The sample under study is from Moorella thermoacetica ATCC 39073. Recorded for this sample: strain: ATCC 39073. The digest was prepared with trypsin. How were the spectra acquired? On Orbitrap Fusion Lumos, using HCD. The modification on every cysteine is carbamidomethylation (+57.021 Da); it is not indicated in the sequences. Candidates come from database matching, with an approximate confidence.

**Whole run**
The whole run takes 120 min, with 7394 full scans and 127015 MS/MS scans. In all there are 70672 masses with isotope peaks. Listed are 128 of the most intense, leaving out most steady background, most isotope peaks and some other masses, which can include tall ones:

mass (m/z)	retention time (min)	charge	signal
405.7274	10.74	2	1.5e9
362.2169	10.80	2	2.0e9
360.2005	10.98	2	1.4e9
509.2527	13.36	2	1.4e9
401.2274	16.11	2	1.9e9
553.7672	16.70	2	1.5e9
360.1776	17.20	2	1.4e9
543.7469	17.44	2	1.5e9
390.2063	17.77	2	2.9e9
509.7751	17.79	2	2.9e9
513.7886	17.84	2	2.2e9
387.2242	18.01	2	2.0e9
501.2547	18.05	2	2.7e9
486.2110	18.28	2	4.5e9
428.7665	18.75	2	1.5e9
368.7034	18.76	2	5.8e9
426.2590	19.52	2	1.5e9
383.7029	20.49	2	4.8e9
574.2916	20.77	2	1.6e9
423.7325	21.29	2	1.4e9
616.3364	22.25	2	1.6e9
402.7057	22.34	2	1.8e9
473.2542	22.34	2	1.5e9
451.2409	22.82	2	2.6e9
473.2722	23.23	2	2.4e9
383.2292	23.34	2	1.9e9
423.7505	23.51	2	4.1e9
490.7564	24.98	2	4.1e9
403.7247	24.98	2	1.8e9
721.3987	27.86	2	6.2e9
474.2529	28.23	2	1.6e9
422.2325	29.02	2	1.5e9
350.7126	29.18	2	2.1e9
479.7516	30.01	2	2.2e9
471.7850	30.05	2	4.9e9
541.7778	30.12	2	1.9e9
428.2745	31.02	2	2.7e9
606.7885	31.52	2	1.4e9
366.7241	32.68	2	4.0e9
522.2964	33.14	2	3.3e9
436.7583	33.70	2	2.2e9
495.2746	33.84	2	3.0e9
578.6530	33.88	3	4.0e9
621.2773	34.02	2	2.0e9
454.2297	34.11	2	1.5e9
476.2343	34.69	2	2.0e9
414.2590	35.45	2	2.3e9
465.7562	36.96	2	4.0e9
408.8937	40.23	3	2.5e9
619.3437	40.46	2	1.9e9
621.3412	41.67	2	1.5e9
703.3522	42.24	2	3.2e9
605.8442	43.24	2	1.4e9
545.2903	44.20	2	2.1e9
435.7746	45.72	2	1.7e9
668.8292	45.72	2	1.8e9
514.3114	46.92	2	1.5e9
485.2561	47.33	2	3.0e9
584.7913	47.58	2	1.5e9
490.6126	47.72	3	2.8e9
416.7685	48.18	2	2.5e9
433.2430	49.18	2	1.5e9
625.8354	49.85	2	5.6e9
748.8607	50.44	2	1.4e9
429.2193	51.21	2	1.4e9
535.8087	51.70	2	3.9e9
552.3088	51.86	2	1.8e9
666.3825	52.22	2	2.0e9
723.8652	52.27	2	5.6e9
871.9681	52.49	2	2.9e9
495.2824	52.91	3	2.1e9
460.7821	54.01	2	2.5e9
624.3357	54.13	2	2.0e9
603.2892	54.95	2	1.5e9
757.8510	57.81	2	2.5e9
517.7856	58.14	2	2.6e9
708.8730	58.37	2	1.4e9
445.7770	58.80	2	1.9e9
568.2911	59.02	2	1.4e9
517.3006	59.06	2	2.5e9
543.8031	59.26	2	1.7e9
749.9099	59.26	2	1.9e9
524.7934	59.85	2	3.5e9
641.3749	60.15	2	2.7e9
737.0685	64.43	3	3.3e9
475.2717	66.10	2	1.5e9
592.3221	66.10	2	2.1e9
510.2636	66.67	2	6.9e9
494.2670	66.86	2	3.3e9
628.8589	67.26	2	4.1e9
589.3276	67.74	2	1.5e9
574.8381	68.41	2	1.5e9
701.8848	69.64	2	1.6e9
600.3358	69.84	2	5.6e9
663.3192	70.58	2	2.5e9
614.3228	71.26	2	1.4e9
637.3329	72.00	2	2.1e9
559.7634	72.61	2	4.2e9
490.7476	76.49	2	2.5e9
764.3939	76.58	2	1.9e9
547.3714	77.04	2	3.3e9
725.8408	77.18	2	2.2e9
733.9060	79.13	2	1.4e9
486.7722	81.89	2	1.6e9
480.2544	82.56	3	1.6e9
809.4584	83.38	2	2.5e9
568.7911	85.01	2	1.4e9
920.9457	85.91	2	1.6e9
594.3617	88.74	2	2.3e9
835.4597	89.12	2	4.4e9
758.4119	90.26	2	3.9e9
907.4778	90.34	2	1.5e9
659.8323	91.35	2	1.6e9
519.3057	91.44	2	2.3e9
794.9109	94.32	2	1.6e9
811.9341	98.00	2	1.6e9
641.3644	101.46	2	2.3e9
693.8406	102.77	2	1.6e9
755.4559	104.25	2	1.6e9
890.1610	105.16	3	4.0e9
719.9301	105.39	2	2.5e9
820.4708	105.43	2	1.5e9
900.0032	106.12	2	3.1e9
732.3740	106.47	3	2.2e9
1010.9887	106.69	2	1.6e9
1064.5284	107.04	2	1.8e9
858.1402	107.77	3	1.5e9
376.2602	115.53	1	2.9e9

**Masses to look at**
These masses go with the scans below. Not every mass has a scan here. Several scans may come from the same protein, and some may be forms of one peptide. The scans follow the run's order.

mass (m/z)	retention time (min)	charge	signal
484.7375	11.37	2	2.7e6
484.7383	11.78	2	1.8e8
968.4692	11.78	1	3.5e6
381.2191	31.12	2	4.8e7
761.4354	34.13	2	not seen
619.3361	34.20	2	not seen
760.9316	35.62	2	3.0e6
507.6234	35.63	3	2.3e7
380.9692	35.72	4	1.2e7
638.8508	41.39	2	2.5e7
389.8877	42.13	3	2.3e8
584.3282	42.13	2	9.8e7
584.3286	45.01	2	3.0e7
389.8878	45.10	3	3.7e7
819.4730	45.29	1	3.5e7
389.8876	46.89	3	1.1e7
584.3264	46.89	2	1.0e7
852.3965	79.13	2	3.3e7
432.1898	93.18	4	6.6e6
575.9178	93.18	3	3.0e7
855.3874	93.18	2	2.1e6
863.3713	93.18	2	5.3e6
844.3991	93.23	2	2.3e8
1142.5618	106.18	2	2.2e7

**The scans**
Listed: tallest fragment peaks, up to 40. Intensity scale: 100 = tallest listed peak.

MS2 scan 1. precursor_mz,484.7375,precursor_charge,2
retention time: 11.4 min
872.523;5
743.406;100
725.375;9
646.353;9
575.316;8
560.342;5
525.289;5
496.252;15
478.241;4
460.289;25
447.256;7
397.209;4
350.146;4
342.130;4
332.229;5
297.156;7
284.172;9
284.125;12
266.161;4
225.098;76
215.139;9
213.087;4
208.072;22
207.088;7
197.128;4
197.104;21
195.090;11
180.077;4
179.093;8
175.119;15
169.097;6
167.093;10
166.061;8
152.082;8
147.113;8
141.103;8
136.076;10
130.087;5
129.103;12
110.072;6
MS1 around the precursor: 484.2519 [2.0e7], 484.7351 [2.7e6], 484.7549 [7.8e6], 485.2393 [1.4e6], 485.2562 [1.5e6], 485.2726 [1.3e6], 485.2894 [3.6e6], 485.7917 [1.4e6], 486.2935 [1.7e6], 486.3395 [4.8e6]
Proposed peptides: {"ETEIPDHK": 0.90}
Explained peaks:
mz,ion
147.113,y1
284.172,y2
496.252,y4
129.103,y1-H2O
130.087,y1-NH3
266.161,y2-H2O
478.241,y4-H2O
213.087,b2-H2O
342.130,b3-H2O
110.072,imm H
Likely interfering peptide: PAQILDGKK [z=2] - b2 169.097, b3 297.156, y3 332.229, y4 447.256, y5 560.342, y8 872.523

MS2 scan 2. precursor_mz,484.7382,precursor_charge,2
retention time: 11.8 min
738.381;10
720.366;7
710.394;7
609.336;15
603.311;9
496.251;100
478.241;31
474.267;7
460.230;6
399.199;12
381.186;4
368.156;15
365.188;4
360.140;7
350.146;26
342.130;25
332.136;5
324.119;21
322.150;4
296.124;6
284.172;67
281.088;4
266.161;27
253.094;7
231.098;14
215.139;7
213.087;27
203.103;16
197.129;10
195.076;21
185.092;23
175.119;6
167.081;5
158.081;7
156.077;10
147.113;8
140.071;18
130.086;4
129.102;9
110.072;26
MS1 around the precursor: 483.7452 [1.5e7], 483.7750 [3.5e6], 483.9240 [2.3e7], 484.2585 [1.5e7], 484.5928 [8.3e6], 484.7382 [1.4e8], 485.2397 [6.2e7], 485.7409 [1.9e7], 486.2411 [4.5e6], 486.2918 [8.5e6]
Same precursor as scan 1 and at about the same time. Recurring here: scan 1's y1, y2 and y4.
Proposed peptides: {"ETEIPDHK": 0.99}
Explained peaks:
mz,ion
147.113,y1
284.172,y2
399.199,y3
496.251,y4
609.336,y5
738.381,y6
231.098,b2
360.140,b3
129.102,y1-H2O
130.086,y1-NH3
266.161,y2-H2O
381.186,y3-H2O
478.241,y4-H2O
720.366,y6-H2O
213.087,b2-H2O
342.130,b3-H2O
203.103,a2
253.094,internal DH
350.146,internal PDH
110.072,imm H

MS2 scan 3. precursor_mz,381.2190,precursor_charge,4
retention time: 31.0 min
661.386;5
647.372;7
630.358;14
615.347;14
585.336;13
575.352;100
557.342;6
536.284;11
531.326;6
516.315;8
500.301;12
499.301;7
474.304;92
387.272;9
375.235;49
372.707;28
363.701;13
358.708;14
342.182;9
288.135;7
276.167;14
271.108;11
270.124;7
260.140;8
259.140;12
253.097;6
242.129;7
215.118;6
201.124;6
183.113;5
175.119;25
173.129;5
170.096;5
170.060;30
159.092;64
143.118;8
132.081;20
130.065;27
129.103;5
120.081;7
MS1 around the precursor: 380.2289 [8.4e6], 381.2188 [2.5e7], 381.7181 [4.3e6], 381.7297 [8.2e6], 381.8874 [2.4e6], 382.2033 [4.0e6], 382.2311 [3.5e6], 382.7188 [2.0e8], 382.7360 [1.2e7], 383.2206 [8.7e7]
Proposed peptides: {"IGIDGSVLTHRPAGK with an M+1 precursor": 0.40}
Explained peaks:
mz,ion
129.103,y1-H2O
615.347,b12-NH3++
143.118,a2

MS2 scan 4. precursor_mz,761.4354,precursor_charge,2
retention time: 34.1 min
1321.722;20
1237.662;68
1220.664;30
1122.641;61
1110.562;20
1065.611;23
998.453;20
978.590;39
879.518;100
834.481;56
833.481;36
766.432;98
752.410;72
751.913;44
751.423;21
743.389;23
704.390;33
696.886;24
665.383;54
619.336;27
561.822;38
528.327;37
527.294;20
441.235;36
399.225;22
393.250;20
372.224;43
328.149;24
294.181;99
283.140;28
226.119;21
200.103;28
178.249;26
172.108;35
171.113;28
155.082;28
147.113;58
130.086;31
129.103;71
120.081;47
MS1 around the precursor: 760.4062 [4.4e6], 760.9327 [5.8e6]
Proposed peptides: {"IGIDGSVLTHRPAGK with an M+1 precursor": 0.99}
Explained peaks:
mz,ion
147.113,y1
372.224,y4
528.327,y5
665.383,y6
766.432,y7
879.518,y8
978.590,y9
1065.611,y10
1122.641,y11
561.822,y11++
1237.662,y12
619.336,y12++
704.390,y14++
171.113,b2
399.225,b4
129.103,y1-H2O
130.086,y1-NH3
226.119,internal PAG

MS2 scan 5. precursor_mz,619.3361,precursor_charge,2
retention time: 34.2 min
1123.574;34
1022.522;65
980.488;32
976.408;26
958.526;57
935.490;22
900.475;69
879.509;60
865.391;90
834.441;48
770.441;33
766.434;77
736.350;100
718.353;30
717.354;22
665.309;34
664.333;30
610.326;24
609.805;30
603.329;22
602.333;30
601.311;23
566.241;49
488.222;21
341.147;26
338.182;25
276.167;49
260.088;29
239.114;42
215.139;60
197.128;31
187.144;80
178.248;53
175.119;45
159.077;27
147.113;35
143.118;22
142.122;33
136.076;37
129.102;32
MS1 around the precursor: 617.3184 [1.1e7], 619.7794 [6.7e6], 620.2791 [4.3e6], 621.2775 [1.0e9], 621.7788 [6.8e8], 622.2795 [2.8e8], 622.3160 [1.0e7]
Proposed peptides: {"ITSTGLQM(+15.99)IEK with an M+1 precursor": 0.85}
Explained peaks:
mz,ion
147.113,y1
664.333,y5
834.441,y7
935.490,y8
1022.522,y9
1123.574,y10
215.139,b2
129.102,y1-H2O
770.441,y7-CH4SO
958.526,y9-CH4SO
197.128,b2-H2O
187.144,a2

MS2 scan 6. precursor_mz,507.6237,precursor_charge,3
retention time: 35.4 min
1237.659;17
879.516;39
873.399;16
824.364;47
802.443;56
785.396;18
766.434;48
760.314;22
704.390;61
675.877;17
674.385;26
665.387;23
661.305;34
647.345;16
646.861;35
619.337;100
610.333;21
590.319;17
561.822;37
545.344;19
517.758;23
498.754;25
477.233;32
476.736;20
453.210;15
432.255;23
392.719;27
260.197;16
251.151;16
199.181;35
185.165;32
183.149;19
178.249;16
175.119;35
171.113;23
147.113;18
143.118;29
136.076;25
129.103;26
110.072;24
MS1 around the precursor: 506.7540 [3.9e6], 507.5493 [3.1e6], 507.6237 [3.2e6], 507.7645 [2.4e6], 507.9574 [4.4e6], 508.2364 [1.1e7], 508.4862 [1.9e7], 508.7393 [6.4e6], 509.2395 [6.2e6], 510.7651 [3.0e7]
Proposed peptides: {"IGIDGSVLTHRPAGK": 0.99}
Explained peaks:
mz,ion
147.113,y1
665.387,y6
766.434,y7
879.516,y8
561.822,y11++
1237.659,y12
619.337,y12++
675.877,y13++
704.390,y14++
171.113,b2
129.103,y1-H2O
610.333,y12-H2O++
143.118,a2
110.072,imm H

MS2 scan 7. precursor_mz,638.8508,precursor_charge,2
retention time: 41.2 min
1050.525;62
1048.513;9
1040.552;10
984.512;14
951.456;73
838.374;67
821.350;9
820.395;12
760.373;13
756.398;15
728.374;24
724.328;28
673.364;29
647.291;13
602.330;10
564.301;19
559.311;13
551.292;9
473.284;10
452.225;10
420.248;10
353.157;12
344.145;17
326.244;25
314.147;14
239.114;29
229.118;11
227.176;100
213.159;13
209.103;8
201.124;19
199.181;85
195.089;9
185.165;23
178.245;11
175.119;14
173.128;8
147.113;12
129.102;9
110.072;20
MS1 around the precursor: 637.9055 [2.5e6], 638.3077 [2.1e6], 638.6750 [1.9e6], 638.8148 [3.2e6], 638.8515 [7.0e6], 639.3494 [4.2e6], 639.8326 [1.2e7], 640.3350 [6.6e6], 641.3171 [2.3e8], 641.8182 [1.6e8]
Proposed peptides: {"ILVLNCGSSSVK": 0.99}
Explained peaks:
mz,ion
147.113,y1
420.248,y4
564.301,y6
724.328,y7
838.374,y8
951.456,y9
1050.525,y10
227.176,b2
326.244,b3
129.102,y1-H2O
821.350,y8-NH3
199.181,a2
185.165,internal LV-CO
213.159,internal LV
Likely interfering peptide: VEDLM(+15.99)AEVAAGR [z=2] - y1 175.119, b2 229.118, b3 344.145, y5 473.284, y6 602.330, y7 673.364, y8 820.395, y10 1048.513

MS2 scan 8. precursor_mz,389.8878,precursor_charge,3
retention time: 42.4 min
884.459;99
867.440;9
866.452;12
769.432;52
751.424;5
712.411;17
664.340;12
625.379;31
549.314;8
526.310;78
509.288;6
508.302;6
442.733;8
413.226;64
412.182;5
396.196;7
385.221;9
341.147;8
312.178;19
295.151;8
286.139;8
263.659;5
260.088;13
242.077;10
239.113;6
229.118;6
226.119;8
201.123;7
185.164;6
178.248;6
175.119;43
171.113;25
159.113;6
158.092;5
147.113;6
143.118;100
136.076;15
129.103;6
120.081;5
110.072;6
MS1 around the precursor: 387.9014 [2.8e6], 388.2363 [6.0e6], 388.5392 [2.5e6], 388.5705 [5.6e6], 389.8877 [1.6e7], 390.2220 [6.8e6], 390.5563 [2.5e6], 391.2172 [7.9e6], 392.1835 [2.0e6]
Against scan 6, this peptide measures about 353.21 Da lighter. Recurring here: scan 6's b2. Shifted by that mass, divided by the ion's charge: that scan's y6 to 312.178 (y2 here), y7 to 413.226 (y3 here), y8 to 526.310 (y4 here), y11++ to 385.221 (y7++ here), y12 to 884.459 (y8 here).
Proposed peptides: {"IGIDGSVLTHR": 0.99}
Explained peaks:
mz,ion
175.119,y1
312.178,y2
413.226,y3
526.310,y4
263.659,y4++
625.379,y5
712.411,y6
769.432,y7
385.221,y7++
884.459,y8
442.733,y8++
171.113,b2
158.092,y1-NH3
295.151,y2-NH3
396.196,y3-NH3
508.302,y4-H2O
509.288,y4-NH3
751.424,y7-H2O
866.452,y8-H2O
867.440,y8-NH3
143.118,a2
201.123,internal ID-CO
229.118,internal ID
239.113,internal TH
242.077,internal DGS-H2O
260.088,internal DGS
286.139,internal GID
110.072,imm H

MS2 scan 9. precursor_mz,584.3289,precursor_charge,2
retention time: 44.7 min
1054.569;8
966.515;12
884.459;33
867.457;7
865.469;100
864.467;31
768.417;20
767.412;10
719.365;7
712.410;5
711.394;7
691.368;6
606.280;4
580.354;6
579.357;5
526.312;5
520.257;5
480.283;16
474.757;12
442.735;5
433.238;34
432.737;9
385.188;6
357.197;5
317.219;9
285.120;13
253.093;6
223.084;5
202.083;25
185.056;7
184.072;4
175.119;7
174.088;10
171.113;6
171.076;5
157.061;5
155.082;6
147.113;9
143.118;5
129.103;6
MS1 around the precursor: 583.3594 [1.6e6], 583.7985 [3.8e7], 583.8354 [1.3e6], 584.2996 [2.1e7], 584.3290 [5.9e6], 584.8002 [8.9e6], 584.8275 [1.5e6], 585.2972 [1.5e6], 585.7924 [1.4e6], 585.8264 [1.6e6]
Same neutral mass as scan 8, at another charge, but 2 min later. The peaks in common include that scan's b2, y1, y4, y6, y8 and y8++.
Proposed peptides: {"IGIDGSVLTHR": 0.90}
Explained peaks:
mz,ion
175.119,y1
526.312,y4
712.410,y6
884.459,y8
442.735,y8++
1054.569,y10
171.113,b2
143.118,a2

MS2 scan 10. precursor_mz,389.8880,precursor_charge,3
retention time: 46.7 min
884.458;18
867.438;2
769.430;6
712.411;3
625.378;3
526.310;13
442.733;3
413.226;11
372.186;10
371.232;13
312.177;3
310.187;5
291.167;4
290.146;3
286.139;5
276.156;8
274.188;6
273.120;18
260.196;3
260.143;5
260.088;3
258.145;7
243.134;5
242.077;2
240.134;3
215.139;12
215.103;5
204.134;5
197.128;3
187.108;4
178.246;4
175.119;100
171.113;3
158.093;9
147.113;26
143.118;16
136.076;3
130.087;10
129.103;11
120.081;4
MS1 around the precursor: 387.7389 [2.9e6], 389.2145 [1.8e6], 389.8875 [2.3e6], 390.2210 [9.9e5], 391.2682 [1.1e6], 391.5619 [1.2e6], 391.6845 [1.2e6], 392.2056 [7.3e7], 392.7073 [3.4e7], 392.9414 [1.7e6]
Same precursor as scan 8, but 4 min later. Shared peaks include that scan's y2, y3, y4, y5, y6, y7, y8 and y8++.
Proposed peptides: {"IGIDGSVLTHR": 0.99}
Explained peaks:
mz,ion
175.119,y1
312.177,y2
413.226,y3
526.310,y4
625.378,y5
712.411,y6
769.430,y7
884.458,y8
442.733,y8++
171.113,b2
158.093,y1-NH3
867.438,y8-NH3
143.118,a2
187.108,internal SV
197.128,internal LT-H2O
215.139,internal LT
242.077,internal DGS-H2O
260.088,internal DGS
286.139,internal GID

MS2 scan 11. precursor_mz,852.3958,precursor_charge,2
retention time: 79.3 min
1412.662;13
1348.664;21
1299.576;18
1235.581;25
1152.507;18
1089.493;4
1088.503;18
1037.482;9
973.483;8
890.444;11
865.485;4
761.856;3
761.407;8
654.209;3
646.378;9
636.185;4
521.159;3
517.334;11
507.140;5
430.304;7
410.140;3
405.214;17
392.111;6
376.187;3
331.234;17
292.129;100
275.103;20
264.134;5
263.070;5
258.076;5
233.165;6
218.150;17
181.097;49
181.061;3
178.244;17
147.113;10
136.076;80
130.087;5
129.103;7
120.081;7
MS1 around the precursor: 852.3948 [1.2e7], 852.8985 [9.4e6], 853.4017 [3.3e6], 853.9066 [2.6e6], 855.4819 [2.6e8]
Proposed peptides: {"YQLFDM(+15.99)EDESVLAK": 0.99}
Explained peaks:
mz,ion
147.113,y1
218.150,y2
331.234,y3
430.304,y4
517.334,y5
646.378,y6
761.407,y7
890.444,y8
1037.482,y9
1152.507,y10
1299.576,y11
1412.662,y12
292.129,b2
405.214,b3
129.103,y1-H2O
130.087,y1-NH3
973.483,y9-CH4SO
1235.581,y11-CH4SO
1348.664,y12-CH4SO
761.856,y13-H2O++
275.103,b2-NH3
264.134,a2
263.070,internal DM(+15.99)
376.187,internal LFD
392.111,internal DM(+15.99)E
410.140,internal FDM(+15.99)
507.140,internal DM(+15.99)ED
120.081,imm F
136.076,imm Y

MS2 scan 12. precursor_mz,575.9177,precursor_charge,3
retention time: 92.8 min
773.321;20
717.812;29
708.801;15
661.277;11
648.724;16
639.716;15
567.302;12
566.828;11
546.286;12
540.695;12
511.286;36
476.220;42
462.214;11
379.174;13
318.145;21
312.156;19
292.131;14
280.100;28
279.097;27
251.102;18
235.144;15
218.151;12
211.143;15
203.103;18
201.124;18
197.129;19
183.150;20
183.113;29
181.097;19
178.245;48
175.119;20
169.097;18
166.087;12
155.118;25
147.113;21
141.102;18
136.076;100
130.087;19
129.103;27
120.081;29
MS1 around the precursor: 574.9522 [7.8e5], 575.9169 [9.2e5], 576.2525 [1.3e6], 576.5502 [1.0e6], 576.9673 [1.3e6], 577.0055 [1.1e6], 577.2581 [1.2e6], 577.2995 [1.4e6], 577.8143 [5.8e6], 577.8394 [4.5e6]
Proposed peptides: {"YQLFDMEDESVLAK and a calcium ion in place of two protons (+37.947 Da), position not fixed by the fragments": 0.40}
Explained peaks:
mz,ion
147.113,y1
218.151,y2
661.277,y11++
717.812,y12++
292.131,b2
129.103,y1-H2O
130.087,y1-NH3
201.124,y2-NH3
708.801,y12-H2O++
773.321,y13-NH3++
120.081,imm F
136.076,imm Y

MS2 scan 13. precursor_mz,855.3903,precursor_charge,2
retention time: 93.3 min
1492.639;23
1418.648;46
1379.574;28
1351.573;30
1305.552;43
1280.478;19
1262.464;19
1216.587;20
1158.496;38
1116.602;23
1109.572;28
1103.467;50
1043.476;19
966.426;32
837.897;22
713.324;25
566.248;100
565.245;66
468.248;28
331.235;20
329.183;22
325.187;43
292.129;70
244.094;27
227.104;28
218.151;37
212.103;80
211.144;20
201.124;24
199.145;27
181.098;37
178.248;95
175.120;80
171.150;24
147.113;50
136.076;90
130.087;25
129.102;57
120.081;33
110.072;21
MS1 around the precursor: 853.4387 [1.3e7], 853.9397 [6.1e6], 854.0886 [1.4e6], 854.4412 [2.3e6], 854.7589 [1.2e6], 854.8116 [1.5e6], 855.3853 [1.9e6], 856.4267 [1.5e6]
Against scan 11, the neutral mass is about 5.99 Da heavier. Shared peaks include scan 11's b2, y1, y2 and y3. Shifted by that mass: that scan's y10 to 1158.496, y11 to 1305.552, y12 to 1418.648.
Proposed peptides: {"YQLFDMEDESVLAK with a sodium ion in place of a proton (+21.982 Da); the site is not settled": 0.90}
Explained peaks:
mz,ion
147.113,y1
218.151,y2
331.235,y3
1158.496,y10
1305.552,y11
1418.648,y12
292.129,b2
1280.478,b10
1492.639,b12
129.102,y1-H2O
130.087,y1-NH3
201.124,y2-NH3
1262.464,b10-H2O
120.081,imm F
136.076,imm Y

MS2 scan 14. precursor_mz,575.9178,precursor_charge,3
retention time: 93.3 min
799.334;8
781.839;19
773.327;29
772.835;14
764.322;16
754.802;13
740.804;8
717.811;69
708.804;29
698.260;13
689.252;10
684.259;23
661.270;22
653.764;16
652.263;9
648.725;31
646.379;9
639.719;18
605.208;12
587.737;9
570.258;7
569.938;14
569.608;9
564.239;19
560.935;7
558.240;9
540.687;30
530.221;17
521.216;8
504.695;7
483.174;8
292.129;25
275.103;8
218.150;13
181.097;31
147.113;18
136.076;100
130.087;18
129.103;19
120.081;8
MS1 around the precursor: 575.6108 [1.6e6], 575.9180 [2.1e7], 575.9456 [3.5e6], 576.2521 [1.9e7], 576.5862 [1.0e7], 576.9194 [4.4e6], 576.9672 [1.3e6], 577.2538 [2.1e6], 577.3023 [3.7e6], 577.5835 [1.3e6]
Compared with scan 13, this peptide measures about 15.97 Da heavier. Shared peaks include that scan's b2, y1 and y2.
Proposed peptides: {"YQLFDMEDESVLAK and a calcium ion in place of two protons (+37.947 Da), position not fixed by the fragments": 0.90}
Explained peaks:
mz,ion
147.113,y1
218.150,y2
646.379,y6
530.221,y9++
587.737,y10++
661.270,y11++
717.811,y12++
781.839,y13++
292.129,b2
129.103,y1-H2O
130.087,y1-NH3
521.216,y9-H2O++
652.263,y11-H2O++
708.804,y12-H2O++
772.835,y13-H2O++
773.327,y13-NH3++
275.103,b2-NH3
120.081,imm F
136.076,imm Y

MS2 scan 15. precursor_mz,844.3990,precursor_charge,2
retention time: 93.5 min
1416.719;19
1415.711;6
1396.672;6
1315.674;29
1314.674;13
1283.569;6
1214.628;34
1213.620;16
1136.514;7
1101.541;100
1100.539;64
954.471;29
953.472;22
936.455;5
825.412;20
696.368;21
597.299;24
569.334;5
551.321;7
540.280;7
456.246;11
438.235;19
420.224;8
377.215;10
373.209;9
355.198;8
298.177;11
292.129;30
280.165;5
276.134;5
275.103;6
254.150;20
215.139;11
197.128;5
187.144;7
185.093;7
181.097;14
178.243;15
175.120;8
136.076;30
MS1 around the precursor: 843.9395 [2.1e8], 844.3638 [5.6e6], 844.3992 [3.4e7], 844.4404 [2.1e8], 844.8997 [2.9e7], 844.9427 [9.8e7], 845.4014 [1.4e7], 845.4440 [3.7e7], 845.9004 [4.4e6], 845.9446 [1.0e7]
Against scan 11, this peptide measures about 15.99 Da lighter. Shared peaks include that scan's b2. Moved by the same mass: scan 11's y10 to 1136.514, y11 to 1283.569, y12 to 1396.672.
Proposed peptides: {"YQLFDMEDESVLAK": 0.60}
Explained peaks:
mz,ion
1136.514,y10
1283.569,y11
1396.672,y12
292.129,b2
275.103,b2-NH3
377.215,a3
136.076,imm Y
Likely interfering peptide: GTITTIFQEVGYTTR [z=2] - y1 175.120, b4 373.209, y4 540.280, y5 597.299, y6 696.368, y7 825.412, y8 953.472, y9 1100.539, y10 1213.620, y11 1314.674, y12 1415.711

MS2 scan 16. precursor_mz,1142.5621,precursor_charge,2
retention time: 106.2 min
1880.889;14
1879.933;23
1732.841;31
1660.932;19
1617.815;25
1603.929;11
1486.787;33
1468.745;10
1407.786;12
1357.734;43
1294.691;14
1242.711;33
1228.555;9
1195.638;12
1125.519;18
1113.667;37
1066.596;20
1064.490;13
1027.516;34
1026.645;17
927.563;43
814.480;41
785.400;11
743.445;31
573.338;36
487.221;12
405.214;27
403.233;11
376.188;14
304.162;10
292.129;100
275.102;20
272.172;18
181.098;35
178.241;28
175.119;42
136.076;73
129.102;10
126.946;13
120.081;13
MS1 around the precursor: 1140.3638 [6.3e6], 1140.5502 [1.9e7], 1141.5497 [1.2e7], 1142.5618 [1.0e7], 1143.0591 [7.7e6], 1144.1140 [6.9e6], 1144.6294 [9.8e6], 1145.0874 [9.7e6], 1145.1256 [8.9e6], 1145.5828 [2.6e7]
Relative to scan 13, this peptide measures about 574.34 Da heavier. The peaks in common include scan 13's b2. Moved by the same mass: scan 13's y10 to 1732.841 (y15 here), y11 to 1879.933 (y16 here).
Proposed peptides: {"YQLFDMEDESVLAK(+42.01)GLVER": 0.90}
Explained peaks:
mz,ion
175.119,y1
304.162,y2
403.233,y3
573.338,y5
743.445,y6
814.480,y7
927.563,y8
1026.645,y9
1113.667,y10
1242.711,y11
1357.734,y12
1486.787,y13
1617.815,y14
1732.841,y15
1879.933,y16
292.129,b2
405.214,b3
275.102,b2-NH3
376.188,internal LFD
120.081,imm F
136.076,imm Y

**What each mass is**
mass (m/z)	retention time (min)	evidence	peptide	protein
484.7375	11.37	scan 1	ETEIPDHK	ackA
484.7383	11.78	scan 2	ETEIPDHK	ackA
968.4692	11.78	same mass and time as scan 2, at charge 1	ETEIPDHK	ackA
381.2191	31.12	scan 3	IGIDGSVLTHRPAGK with an M+1 precursor (only a guess)	ackA, if the peptide is right
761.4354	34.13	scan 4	IGIDGSVLTHRPAGK with an M+1 precursor	ackA
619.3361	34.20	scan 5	ITSTGLQM(+15.99)IEK with an M+1 precursor	Uncharacterized protein (Q2RKM5)
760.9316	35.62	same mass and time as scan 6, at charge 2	IGIDGSVLTHRPAGK	ackA
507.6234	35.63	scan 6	IGIDGSVLTHRPAGK	ackA
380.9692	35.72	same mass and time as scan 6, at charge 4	IGIDGSVLTHRPAGK	ackA
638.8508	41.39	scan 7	ILVLNCGSSSVK	ackA
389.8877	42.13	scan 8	IGIDGSVLTHR	ackA
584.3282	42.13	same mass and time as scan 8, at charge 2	IGIDGSVLTHR	ackA
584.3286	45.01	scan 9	IGIDGSVLTHR	ackA
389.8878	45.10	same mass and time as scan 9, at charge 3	IGIDGSVLTHR	ackA
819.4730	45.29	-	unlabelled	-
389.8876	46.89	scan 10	IGIDGSVLTHR	ackA
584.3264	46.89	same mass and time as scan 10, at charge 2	IGIDGSVLTHR	ackA
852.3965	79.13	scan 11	YQLFDM(+15.99)EDESVLAK	ackA
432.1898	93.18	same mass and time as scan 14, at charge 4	YQLFDMEDESVLAK with a calcium ion in place of two protons (+37.947 Da); the site is not settled	ackA
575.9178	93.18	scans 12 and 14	YQLFDMEDESVLAK plus a calcium ion in place of two protons (+37.947 Da), site not determined	ackA
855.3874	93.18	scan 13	YQLFDMEDESVLAK plus a sodium ion in place of a proton (+21.982 Da), site not determined	ackA
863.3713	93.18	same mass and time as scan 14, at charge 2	YQLFDMEDESVLAK plus a calcium ion in place of two protons (+37.947 Da), site not determined	ackA
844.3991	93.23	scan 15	YQLFDMEDESVLAK (uncertain)	ackA, if the peptide is right
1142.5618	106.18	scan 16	YQLFDMEDESVLAK(+42.01)GLVER	ackA

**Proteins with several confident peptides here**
- Scans 1, 2, 4, 6, 7, 8, 9, 10, 11, 13, 14 and 16: 6 peptides of Acetate kinase (ackA, Q2RJY3). These scans cover residues 3-48 and 54-61 of its 397 residues. Scans 3, 12 and 15 may belong here too.